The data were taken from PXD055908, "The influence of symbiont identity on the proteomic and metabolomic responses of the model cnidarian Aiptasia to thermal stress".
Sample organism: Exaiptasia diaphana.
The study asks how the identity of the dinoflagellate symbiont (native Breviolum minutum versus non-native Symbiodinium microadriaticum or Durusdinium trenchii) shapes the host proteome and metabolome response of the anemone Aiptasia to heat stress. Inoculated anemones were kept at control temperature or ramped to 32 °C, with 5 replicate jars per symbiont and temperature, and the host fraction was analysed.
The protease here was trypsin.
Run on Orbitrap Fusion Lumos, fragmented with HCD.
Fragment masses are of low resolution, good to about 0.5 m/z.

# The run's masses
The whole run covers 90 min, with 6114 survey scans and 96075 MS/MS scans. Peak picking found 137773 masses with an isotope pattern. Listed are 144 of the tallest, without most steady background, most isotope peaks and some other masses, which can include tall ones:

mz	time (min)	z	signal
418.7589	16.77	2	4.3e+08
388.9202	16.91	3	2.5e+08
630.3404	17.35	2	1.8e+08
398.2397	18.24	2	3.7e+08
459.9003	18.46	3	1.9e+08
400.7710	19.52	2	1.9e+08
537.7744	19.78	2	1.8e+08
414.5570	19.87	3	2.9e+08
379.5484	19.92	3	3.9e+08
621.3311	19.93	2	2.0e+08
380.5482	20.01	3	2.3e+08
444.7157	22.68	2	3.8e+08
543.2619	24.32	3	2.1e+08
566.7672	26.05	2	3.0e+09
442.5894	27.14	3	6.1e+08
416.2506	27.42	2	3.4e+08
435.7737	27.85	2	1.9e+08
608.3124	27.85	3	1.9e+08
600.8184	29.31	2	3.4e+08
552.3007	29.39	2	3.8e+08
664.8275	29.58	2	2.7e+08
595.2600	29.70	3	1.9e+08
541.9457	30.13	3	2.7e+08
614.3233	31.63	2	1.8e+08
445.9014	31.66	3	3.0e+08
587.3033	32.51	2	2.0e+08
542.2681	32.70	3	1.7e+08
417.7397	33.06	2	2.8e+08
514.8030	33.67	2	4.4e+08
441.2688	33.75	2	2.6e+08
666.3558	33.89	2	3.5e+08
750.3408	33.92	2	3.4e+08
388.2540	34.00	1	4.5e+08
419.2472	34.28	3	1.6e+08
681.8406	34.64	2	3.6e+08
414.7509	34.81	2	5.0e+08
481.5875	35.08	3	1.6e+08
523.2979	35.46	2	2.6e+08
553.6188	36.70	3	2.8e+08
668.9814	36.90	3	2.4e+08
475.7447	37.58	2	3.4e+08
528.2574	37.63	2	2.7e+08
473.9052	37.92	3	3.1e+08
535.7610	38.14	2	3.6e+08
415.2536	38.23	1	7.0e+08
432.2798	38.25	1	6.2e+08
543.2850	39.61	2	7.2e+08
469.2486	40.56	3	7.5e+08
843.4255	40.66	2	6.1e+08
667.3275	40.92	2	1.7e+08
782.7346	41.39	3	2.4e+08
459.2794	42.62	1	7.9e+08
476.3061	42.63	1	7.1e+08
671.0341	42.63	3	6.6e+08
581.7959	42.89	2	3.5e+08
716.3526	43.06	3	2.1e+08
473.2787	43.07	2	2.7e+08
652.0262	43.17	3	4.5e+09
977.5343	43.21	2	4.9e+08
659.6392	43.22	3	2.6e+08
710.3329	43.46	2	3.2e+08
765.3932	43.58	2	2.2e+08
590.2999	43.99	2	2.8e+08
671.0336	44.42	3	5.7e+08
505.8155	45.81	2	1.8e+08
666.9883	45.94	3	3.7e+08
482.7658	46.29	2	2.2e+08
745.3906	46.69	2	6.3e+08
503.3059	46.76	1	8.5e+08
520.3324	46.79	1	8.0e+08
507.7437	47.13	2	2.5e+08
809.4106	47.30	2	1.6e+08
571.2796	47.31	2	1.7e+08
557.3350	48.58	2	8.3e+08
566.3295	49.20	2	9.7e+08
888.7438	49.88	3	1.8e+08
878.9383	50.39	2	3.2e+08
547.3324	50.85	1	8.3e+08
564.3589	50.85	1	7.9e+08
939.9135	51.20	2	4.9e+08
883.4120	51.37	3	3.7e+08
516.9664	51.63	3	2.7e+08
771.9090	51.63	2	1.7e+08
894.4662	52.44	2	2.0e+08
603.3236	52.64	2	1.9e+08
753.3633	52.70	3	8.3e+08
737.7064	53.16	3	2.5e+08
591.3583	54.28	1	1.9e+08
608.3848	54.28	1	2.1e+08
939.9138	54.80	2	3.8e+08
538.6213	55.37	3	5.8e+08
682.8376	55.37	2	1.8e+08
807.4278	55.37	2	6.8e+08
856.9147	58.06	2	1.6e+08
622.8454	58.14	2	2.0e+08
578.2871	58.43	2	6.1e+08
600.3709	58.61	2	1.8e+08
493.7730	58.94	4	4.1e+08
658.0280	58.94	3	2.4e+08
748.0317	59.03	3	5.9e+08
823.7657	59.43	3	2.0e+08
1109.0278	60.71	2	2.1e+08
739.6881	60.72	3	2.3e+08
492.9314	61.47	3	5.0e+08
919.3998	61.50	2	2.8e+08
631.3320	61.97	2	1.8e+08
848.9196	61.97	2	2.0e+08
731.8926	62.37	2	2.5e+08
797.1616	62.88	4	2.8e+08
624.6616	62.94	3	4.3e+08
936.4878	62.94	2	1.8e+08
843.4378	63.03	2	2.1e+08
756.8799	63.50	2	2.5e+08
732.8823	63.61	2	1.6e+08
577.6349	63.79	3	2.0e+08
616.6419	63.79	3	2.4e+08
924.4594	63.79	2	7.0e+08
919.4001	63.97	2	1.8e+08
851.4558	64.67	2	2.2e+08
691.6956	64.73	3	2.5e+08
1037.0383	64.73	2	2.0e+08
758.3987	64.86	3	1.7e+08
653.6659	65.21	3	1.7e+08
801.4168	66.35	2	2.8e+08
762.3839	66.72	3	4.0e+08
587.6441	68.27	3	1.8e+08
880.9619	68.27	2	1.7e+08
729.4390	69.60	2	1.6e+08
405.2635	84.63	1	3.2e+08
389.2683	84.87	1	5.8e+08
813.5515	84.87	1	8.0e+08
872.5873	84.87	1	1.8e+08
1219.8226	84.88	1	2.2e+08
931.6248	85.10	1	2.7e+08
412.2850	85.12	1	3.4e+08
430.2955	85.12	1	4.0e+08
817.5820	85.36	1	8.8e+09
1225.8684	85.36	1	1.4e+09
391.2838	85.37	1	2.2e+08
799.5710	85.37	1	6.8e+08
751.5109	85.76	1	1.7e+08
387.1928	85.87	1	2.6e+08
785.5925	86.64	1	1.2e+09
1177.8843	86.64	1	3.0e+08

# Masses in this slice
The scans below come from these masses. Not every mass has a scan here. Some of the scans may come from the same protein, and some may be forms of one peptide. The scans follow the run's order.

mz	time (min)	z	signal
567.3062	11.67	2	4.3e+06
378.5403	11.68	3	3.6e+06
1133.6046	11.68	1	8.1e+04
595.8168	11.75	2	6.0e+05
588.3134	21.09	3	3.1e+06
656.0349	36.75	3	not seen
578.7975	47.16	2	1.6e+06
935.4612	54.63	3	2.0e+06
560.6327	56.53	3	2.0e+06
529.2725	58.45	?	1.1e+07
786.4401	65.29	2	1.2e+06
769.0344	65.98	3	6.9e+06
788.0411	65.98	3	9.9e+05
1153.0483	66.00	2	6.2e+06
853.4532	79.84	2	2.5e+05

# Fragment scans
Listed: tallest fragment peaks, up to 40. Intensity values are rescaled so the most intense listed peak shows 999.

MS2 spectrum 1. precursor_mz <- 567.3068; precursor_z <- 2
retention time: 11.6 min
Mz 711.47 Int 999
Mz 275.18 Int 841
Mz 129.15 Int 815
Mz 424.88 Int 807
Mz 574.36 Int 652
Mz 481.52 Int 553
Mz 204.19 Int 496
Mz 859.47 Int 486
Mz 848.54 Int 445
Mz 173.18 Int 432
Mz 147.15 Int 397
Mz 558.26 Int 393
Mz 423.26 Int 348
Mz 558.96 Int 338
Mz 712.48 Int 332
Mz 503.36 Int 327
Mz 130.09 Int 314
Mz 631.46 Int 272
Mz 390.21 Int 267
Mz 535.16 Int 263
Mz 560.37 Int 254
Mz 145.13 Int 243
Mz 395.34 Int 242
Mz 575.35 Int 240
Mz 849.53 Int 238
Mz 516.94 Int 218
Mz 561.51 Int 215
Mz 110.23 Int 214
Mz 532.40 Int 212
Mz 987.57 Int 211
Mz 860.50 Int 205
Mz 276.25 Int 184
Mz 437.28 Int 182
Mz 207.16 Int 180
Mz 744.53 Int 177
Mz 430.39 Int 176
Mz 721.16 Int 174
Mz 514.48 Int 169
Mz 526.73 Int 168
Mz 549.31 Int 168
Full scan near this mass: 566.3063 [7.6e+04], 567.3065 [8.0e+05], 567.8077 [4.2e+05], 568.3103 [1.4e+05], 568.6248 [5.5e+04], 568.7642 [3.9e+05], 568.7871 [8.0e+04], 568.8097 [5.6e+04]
Assignments: 147.15 y1 +K; 204.19 y2 +G; 275.18 y3 +A; 390.21 y4 +D; 503.36 y5 +I; 574.36 y6 +A; 711.47 y7 +H; 848.54 y8 +H; 424.88 y8++; 481.52 y9++ +L; 516.94 y10++ +A; 173.18 b2 +TA; 423.26 b4 +LH; 560.37 b5 +H; 631.46 b6 +A; 744.53 b7 +I; 859.47 b8 +D; 430.39 b8++; 987.57 b10 +AG; 129.15 y1-H2O; 145.13 a2; 395.34 a4; 532.40 a5; 558.26 precursor-H2O++; 110.23 immonium H; 575.35 y6 iso1; 712.48 y7 iso1; 849.53 y8 iso1; 860.50 b8 iso1
Possible identities:
- TALHHAIDAGK (prob. 0.99)
Source protein: Myotrophin (A0A913YBT8)

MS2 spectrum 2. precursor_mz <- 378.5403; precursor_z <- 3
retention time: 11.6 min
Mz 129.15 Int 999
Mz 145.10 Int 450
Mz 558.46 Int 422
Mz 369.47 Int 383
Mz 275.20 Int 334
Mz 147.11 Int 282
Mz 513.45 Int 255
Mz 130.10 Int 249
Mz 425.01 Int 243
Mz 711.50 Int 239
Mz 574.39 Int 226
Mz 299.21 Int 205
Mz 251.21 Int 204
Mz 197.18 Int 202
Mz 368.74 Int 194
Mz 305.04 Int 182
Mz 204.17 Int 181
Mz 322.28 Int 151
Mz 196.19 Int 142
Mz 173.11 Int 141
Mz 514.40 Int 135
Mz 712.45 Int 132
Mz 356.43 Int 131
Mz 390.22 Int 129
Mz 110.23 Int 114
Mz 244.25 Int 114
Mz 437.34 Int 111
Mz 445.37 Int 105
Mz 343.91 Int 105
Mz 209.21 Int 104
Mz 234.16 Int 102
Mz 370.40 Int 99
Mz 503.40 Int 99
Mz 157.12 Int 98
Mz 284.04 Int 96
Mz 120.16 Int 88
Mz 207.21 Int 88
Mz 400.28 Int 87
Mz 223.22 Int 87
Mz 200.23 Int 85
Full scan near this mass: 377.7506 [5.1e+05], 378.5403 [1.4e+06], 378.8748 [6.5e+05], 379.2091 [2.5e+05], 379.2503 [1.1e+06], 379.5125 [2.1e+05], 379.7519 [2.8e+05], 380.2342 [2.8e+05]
Same neutral mass as scan 1, at another charge and at about the same time. The peaks in common include that scan's y1, y2, y3, y4, y5, y6, y7 and y8++.
Assignments: 147.11 y1 +K; 204.17 y2 +G; 275.20 y3 +A; 390.22 y4 +D; 503.40 y5 +I; 574.39 y6 +A; 711.50 y7 +H; 356.43 y7++; 425.01 y8++ +H; 173.11 b2 +TA; 129.15 y1-H2O; 145.10 a2; 110.23 immonium H; 712.45 y7 iso1
Possible identities:
- TALHHAIDAGK (prob. 0.99)
Source protein: Myotrophin (A0A913YBT8)

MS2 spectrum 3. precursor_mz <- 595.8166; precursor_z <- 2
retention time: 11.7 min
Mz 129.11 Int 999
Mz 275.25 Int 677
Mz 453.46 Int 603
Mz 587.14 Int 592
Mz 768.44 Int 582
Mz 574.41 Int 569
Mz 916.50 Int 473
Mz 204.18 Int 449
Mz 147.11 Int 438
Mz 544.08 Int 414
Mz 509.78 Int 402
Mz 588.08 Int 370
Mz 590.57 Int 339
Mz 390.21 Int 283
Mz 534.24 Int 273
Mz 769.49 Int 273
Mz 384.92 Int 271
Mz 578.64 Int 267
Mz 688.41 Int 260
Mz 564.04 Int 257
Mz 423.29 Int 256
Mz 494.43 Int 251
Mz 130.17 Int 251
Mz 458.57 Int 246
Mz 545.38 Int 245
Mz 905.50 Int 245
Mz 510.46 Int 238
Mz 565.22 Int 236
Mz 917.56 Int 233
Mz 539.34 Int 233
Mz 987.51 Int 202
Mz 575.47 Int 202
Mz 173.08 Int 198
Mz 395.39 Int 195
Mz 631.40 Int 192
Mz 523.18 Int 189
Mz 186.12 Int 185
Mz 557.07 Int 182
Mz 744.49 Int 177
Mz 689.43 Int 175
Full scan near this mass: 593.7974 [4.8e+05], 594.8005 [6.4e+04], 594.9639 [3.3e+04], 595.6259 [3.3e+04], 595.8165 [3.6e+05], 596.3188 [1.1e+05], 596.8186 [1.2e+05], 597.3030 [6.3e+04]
Relative to scan 2, this peptide measures about 57.02 Da heavier. The peaks in common include scan 2's b2, y1, y2, y3, y4 and y6. Shifted by that mass, divided by the ion's charge: scan 2's y7 to 768.44, y7++ to 384.92, y8++ to 453.46.
Assignments: 147.11 y1 +K; 204.18 y2 +G; 275.25 y3 +A; 390.21 y4 +D; 574.41 y6 +AI; 768.44 y7 +H[Carbamidomethyl]; 384.92 y7++; 905.50 y8 +H; 453.46 y8++; 509.78 y9++ +L; 545.38 y10++ +A; 173.08 b2 +TA; 423.29 b4 +LH; 688.41 b6 +H[Carbamidomethyl]A; 916.50 b8 +ID; 987.51 b9 +A; 494.43 b9++; 129.11 y1-H2O; 186.12 y2-H2O; 587.14 precursor-H2O++; 575.47 y6 iso1; 769.49 y7 iso1; 917.56 b8 iso1
Possible identities:
- TALHH[Carbamidomethyl]AIDAGK (prob. 0.75)
Source protein: Myotrophin (A0A913YBT8), if the peptide is right

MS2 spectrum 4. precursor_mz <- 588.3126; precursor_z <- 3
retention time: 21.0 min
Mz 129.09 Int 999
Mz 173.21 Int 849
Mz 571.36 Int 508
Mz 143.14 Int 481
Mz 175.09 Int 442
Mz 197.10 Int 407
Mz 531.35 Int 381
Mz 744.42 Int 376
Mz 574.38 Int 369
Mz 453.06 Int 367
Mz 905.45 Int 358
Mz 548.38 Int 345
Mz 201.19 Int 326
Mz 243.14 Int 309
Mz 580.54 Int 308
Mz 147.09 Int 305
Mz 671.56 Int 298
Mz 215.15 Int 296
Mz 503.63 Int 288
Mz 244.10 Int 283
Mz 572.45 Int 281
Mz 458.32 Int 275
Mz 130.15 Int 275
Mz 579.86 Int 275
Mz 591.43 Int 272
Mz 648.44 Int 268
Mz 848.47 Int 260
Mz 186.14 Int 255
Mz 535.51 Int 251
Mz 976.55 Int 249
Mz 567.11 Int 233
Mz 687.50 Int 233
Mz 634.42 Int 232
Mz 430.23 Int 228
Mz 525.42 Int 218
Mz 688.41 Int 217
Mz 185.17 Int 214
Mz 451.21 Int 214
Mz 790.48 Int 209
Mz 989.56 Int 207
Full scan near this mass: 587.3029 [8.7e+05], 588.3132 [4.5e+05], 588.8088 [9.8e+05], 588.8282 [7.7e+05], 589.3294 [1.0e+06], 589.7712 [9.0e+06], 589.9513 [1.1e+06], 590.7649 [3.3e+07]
Compared with scan 1, the neutral mass is about 629.32 Da heavier. Recurring here: that scan's b2, b7, b8++ and y1.
Assignments: 147.09 y1 +K; 648.44 y5; 453.06 y8++ +AGK; 567.11 y10++ +ID; 531.35 y14+++; 173.21 b2 +TA; 744.42 b7; 430.23 b8++ +D; 129.09 y1-H2O
Possible identities:
- TALHHAIDAGKIEVC[Carbamidomethyl]K (prob. 0.90)
Source protein: Myotrophin (A0A913YBT8)

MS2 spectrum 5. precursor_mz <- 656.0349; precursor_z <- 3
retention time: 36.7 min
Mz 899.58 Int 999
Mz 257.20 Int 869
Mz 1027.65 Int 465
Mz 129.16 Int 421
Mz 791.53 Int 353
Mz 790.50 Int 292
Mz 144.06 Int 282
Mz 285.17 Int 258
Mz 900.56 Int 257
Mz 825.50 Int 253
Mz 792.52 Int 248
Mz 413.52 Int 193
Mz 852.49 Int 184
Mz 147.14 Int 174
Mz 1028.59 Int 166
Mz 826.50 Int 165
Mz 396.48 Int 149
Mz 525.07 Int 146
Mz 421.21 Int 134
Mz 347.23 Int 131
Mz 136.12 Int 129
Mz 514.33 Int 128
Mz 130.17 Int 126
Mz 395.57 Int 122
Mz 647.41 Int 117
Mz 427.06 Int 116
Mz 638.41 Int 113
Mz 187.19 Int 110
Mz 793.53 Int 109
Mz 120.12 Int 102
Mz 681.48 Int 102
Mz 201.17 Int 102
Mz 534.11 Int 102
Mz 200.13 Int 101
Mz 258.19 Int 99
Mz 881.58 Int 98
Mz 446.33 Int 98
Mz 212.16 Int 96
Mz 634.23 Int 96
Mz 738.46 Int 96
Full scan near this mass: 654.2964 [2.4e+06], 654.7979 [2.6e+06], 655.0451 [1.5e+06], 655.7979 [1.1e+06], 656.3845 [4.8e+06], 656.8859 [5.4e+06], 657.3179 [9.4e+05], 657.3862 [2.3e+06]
Assignments: 852.49 y7; 427.06 y7++; 634.23 y11++; 899.58 b9; 1027.65 b10 +K; 514.33 b10++; 681.48 b7-H2O; 881.58 b9-H2O; 900.56 b9 iso1; 1028.59 b10 iso1
Possible identities:
- KDATVPSSLKSMPVPRPR (prob. 0.75)
- KKEPVGSSDVLPPEILEK selected as M+1 (prob. 0.05)
Source protein: Protein kinase domain-containing protein (A0A913X593), if the peptide is right

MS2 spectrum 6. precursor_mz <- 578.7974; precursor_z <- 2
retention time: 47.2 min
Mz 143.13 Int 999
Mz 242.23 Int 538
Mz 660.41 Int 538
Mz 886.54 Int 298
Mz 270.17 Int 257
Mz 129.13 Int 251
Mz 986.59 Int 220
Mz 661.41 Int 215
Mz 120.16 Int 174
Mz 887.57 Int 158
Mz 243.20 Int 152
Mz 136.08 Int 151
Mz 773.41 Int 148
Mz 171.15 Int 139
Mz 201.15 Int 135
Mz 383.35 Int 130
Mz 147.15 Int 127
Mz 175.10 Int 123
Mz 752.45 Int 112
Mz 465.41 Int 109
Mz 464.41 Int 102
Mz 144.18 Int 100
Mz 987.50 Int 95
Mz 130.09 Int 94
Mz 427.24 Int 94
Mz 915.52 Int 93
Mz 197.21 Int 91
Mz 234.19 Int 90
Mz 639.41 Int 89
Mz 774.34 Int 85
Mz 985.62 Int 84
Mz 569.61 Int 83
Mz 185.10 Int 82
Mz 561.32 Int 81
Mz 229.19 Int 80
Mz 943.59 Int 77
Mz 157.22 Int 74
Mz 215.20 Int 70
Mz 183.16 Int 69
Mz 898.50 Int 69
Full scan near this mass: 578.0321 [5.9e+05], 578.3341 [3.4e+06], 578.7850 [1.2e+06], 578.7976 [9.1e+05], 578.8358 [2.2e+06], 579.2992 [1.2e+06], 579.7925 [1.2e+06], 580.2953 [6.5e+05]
Assignments: 147.15 y1 +K; 639.41 y5; 752.45 y6 +I; 915.52 y7 +Y; 986.59 y8 +A; 171.15 b2 +GI; 242.23 b3 +A; 129.13 y1-H2O; 898.50 y7-NH3; 143.13 a2; 120.16 immonium F; 136.08 immonium Y; 987.50 y8 iso1
Possible identities:
- GIAYIEFTDK (prob. 0.99)
Source protein: RRM domain-containing protein (A0A913Y7G1)

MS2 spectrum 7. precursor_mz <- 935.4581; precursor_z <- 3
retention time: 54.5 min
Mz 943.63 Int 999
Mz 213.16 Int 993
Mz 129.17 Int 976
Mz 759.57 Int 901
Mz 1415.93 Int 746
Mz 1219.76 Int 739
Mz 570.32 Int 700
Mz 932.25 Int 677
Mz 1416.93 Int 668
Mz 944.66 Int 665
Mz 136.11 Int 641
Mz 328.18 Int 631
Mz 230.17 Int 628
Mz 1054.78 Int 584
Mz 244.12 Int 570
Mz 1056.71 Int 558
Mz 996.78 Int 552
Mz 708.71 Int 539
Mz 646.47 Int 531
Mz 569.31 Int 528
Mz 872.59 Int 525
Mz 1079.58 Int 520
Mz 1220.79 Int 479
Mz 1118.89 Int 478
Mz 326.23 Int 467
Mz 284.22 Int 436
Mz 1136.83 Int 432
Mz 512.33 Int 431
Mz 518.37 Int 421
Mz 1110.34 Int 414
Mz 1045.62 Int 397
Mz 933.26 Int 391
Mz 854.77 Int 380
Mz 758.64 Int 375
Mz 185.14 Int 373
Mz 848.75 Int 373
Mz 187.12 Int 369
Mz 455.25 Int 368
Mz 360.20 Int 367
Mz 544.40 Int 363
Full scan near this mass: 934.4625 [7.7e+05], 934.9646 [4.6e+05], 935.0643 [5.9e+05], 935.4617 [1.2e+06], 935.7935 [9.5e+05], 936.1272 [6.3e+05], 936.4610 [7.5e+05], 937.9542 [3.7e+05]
Assignments: 518.37 y4; 646.47 y5 +K; 759.57 y6 +L; 872.59 y7 +I; 943.63 y8 +A; 1056.71 y9 +I; 1219.76 y10 +Y; 1415.93 y12 +PV; 708.71 y12++; 932.25 y16++; 996.78 y17++ +E; 1118.89 y19++ +ED; 854.77 y22+++ +PDL; 244.12 b3 +GAD; 569.31 b6 +PDL; 129.17 b2 or y1-H2O; 136.11 immonium Y; 944.66 y8 iso1; 1220.79 y10 iso1; 1416.93 y12 iso1
Possible identities:
- GADPDLEDEGEC[Carbamidomethyl]TPVYIAILKENKK (prob. 0.99)
Source protein: Myotrophin (A0A913YBT8)

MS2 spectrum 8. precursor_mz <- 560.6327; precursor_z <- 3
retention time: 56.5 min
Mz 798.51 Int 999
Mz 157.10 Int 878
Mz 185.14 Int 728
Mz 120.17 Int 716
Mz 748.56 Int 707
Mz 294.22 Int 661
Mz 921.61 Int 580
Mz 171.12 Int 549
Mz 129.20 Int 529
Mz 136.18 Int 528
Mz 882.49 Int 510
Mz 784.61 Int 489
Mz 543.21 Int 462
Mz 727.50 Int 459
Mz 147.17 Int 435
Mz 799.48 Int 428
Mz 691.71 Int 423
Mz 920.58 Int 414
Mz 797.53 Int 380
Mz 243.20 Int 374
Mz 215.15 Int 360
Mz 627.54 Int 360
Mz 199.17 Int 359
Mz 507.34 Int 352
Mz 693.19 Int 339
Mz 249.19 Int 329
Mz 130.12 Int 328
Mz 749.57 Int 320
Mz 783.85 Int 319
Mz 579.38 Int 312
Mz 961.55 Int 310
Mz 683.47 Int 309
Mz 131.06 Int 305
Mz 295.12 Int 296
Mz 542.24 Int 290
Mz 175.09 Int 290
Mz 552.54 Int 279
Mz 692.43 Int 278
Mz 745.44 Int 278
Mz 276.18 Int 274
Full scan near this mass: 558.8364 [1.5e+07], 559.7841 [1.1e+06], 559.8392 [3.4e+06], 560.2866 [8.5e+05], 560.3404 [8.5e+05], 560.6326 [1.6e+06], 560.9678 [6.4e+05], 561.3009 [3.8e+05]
Assignments: 147.17 y1 +K; 276.18 y2 +E; 745.44 y6; 882.49 y7 +H; 627.54 y10++ +EEI; 691.71 y11++ +E; 748.56 y12++ +L; 783.85 y13++ +A; 185.14 b2 +IA; 798.51 b7; 129.20 y1-H2O; 157.10 a2; 799.48 b7 iso1
Possible identities:
- IALEEEIHNLELEK (prob. 0.99)
Source protein: Uncharacterized protein (A0A913XLP0)

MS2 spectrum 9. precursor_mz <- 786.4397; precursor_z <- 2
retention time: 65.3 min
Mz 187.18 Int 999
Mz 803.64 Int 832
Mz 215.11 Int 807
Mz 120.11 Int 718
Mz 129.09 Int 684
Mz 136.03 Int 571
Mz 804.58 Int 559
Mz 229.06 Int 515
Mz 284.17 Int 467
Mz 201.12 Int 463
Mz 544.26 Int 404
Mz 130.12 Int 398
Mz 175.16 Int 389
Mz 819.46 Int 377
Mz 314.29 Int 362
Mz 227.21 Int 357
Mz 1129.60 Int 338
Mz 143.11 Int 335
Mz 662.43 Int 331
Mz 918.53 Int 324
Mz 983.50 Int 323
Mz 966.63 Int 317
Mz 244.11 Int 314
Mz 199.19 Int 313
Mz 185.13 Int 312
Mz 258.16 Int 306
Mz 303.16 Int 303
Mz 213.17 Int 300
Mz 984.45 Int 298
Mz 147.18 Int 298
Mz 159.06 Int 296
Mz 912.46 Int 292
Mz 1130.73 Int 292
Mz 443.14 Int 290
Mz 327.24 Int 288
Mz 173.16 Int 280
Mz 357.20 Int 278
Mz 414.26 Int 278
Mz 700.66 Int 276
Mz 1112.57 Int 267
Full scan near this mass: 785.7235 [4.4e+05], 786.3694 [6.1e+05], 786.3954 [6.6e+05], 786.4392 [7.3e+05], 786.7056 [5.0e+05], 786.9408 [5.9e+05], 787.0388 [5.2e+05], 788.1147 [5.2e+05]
Assignments: 147.18 y1 +K; 803.64 y7; 966.63 y8 +Y; 1129.60 y9 +Y; 215.11 b2 +TI; 314.29 b3 +V; 443.14 b4 +E; 129.09 y1-H2O; 1112.57 y9-NH3; 187.18 a2; 136.03 immonium Y; 804.58 y7 iso1; 1130.73 y9 iso1
Possible identities:
- TIVEYYPGLLYLK (prob. 0.99)
Source protein: Ion transport domain-containing protein (A0A913WT18)

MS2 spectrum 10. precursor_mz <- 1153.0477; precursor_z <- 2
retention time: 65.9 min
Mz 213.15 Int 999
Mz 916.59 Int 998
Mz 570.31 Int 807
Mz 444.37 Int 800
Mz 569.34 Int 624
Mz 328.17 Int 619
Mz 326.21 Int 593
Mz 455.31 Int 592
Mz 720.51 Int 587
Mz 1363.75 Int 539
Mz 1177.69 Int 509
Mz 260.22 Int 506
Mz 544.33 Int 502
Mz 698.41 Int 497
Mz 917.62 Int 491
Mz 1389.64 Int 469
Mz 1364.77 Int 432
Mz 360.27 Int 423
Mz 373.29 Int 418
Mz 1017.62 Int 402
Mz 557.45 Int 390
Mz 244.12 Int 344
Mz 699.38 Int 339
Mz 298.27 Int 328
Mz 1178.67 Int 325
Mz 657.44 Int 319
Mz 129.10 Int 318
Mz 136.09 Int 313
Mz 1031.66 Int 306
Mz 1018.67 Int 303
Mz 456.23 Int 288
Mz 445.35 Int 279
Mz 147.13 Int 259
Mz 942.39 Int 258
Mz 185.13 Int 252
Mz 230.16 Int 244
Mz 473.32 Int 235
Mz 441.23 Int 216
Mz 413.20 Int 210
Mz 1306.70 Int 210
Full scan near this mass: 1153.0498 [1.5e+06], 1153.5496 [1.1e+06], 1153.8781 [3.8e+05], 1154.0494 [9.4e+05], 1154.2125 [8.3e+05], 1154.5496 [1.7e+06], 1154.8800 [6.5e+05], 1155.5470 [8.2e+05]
Against scan 7, this peptide measures about 499.27 Da lighter. The peaks in common include that scan's b3 and b6. Shifted by that mass: that scan's y5 to 147.13 (y1 here), y6 to 260.22 (y2 here), y7 to 373.29 (y3 here), y8 to 444.37 (y4 here), y9 to 557.45 (y5 here).
Assignments: 147.13 y1 +K; 260.22 y2 +L; 373.29 y3 +I; 444.37 y4 +A; 557.45 y5 +I; 720.51 y6 +Y; 916.59 y8 +PV; 1017.62 y9 +T; 1177.69 y10 +C[Carbamidomethyl]; 1306.70 y11 +E; 1363.75 y12 +G; 1031.66 y18++; 129.10 b2 +GA; 244.12 b3 +D; 456.23 b5 +PD; 569.34 b6 +L; 698.41 b7 +E; 942.39 b9 +DE; 1389.64 b13; 136.09 immonium Y; 445.35 y4 iso1; 917.62 y8 iso1; 1018.67 y9 iso1; 1178.67 y10 iso1; 1364.77 y12 iso1
Possible identities:
- GADPDLEDEGEC[Carbamidomethyl]TPVYIAILK (prob. 0.99)
Source protein: Myotrophin (A0A913YBT8)

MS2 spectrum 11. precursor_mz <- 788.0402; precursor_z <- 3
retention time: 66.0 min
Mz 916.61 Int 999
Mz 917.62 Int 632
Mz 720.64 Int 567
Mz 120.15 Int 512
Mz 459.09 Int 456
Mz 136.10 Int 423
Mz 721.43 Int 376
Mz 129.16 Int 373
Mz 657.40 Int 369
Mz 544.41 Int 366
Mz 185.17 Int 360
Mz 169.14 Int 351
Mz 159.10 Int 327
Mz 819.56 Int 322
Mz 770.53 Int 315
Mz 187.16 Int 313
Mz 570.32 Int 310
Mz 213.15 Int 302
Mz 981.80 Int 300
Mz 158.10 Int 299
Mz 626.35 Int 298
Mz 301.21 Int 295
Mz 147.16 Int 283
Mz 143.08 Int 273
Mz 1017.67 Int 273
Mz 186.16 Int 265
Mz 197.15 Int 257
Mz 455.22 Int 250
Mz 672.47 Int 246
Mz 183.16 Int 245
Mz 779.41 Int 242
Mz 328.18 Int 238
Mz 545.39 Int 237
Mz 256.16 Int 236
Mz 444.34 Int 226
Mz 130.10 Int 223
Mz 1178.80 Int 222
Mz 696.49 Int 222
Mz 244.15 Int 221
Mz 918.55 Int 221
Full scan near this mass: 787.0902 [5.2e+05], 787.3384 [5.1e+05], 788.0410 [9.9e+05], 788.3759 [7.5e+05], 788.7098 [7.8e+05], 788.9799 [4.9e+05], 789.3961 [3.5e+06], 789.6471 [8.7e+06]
Compared with scan 10, this peptide measures about 57.02 Da heavier. Recurring here: that scan's y1, y4, y6, y8 and y9. Moved by the same mass: that scan's b3 to 301.21, b6 to 626.35.
Assignments: 147.16 y1 +K; 187.16 y3++ +IL; 444.34 y4 +A; 720.64 y6 +YI; 819.56 y7 +V; 916.61 y8 +P; 459.09 y8++; 1017.67 y9 +T; 301.21 b3 +[Carbamidomethyl]-GAD; 626.35 b6 +PDL; 129.16 y1-H2O; 158.10 a2; 136.10 immonium Y; 917.62 y8 iso1
Possible identities:
- [Carbamidomethyl]-GADPDLEDEGEC[Carbamidomethyl]TPVYIAILK (prob. 0.70)
Source protein: Myotrophin (A0A913YBT8), if the peptide is right

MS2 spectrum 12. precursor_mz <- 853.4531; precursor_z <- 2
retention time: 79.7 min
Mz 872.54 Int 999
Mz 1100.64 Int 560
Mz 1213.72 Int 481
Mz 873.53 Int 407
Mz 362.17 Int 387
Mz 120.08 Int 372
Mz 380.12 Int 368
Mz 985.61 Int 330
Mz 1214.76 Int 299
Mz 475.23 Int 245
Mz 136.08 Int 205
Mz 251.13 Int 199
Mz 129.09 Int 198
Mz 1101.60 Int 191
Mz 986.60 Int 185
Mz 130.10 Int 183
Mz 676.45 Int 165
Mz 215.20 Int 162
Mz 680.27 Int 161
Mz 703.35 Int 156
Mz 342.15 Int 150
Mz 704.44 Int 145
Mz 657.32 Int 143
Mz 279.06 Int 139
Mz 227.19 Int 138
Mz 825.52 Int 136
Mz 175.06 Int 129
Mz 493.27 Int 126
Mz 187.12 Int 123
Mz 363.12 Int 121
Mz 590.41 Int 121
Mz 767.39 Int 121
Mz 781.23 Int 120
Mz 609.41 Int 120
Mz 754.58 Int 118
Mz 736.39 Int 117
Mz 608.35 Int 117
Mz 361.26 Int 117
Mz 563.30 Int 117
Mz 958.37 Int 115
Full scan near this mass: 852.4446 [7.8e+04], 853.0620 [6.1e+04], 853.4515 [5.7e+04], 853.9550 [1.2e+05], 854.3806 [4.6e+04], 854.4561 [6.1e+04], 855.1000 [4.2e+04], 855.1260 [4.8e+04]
Assignments: 175.06 y1 +R; 361.26 y3 +VS; 563.30 y5 +SD; 676.45 y6 +L; 872.54 y8 +PV; 985.61 y9 +L; 1100.64 y10 +D; 1213.72 y11 +L; 279.06 b2 +DY; 380.12 b3 +T; 493.27 b4 +I; 362.17 b3-H2O; 475.23 b4-H2O; 703.35 b6-H2O; 251.13 a2; 136.08 immonium Y; 363.12 b3-H2O iso1; 873.53 y8 iso1; 986.60 y9 iso1; 1101.60 y10 iso1; 1214.76 y11 iso1
Possible identities:
- DYTILDLPVLSDVSR (prob. 0.99)
Source protein: Protein kinase domain-containing protein (A0A913X593)

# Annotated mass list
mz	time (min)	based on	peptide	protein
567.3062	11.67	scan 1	TALHHAIDAGK	Myotrophin (A0A913YBT8)
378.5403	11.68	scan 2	TALHHAIDAGK	Myotrophin (A0A913YBT8)
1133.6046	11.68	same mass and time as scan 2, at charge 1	TALHHAIDAGK	Myotrophin (A0A913YBT8)
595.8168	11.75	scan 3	TALHH[Carbamidomethyl]AIDAGK (uncertain)	Myotrophin (A0A913YBT8), if the peptide is right
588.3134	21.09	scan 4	TALHHAIDAGKIEVC[Carbamidomethyl]K	Myotrophin (A0A913YBT8)
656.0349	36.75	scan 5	KDATVPSSLKSMPVPRPR (uncertain)	Protein kinase domain-containing protein (A0A913X593), if the peptide is right
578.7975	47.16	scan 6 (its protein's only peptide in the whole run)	GIAYIEFTDK	RRM domain-containing protein (A0A913Y7G1) (rests on one peptide)
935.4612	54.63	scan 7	GADPDLEDEGEC[Carbamidomethyl]TPVYIAILKENKK	Myotrophin (A0A913YBT8)
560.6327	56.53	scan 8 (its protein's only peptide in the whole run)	IALEEEIHNLELEK	Uncharacterized protein (A0A913XLP0) (rests on one peptide)
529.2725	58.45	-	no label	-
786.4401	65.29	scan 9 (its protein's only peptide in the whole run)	TIVEYYPGLLYLK	Ion transport domain-containing protein (A0A913WT18) (rests on one peptide)
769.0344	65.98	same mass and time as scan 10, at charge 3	GADPDLEDEGEC[Carbamidomethyl]TPVYIAILK	Myotrophin (A0A913YBT8)
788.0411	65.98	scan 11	[Carbamidomethyl]-GADPDLEDEGEC[Carbamidomethyl]TPVYIAILK (uncertain)	Myotrophin (A0A913YBT8), if the peptide is right
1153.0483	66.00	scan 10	GADPDLEDEGEC[Carbamidomethyl]TPVYIAILK	Myotrophin (A0A913YBT8)
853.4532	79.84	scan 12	DYTILDLPVLSDVSR	Protein kinase domain-containing protein (A0A913X593)

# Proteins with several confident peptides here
- Scans 1, 2, 4, 7 and 10: 4 peptides of Myotrophin (A0A913YBT8). These scans cover residues 36-51 and 57-81 of its 117 residues. Scans 3 and 11 may belong here too.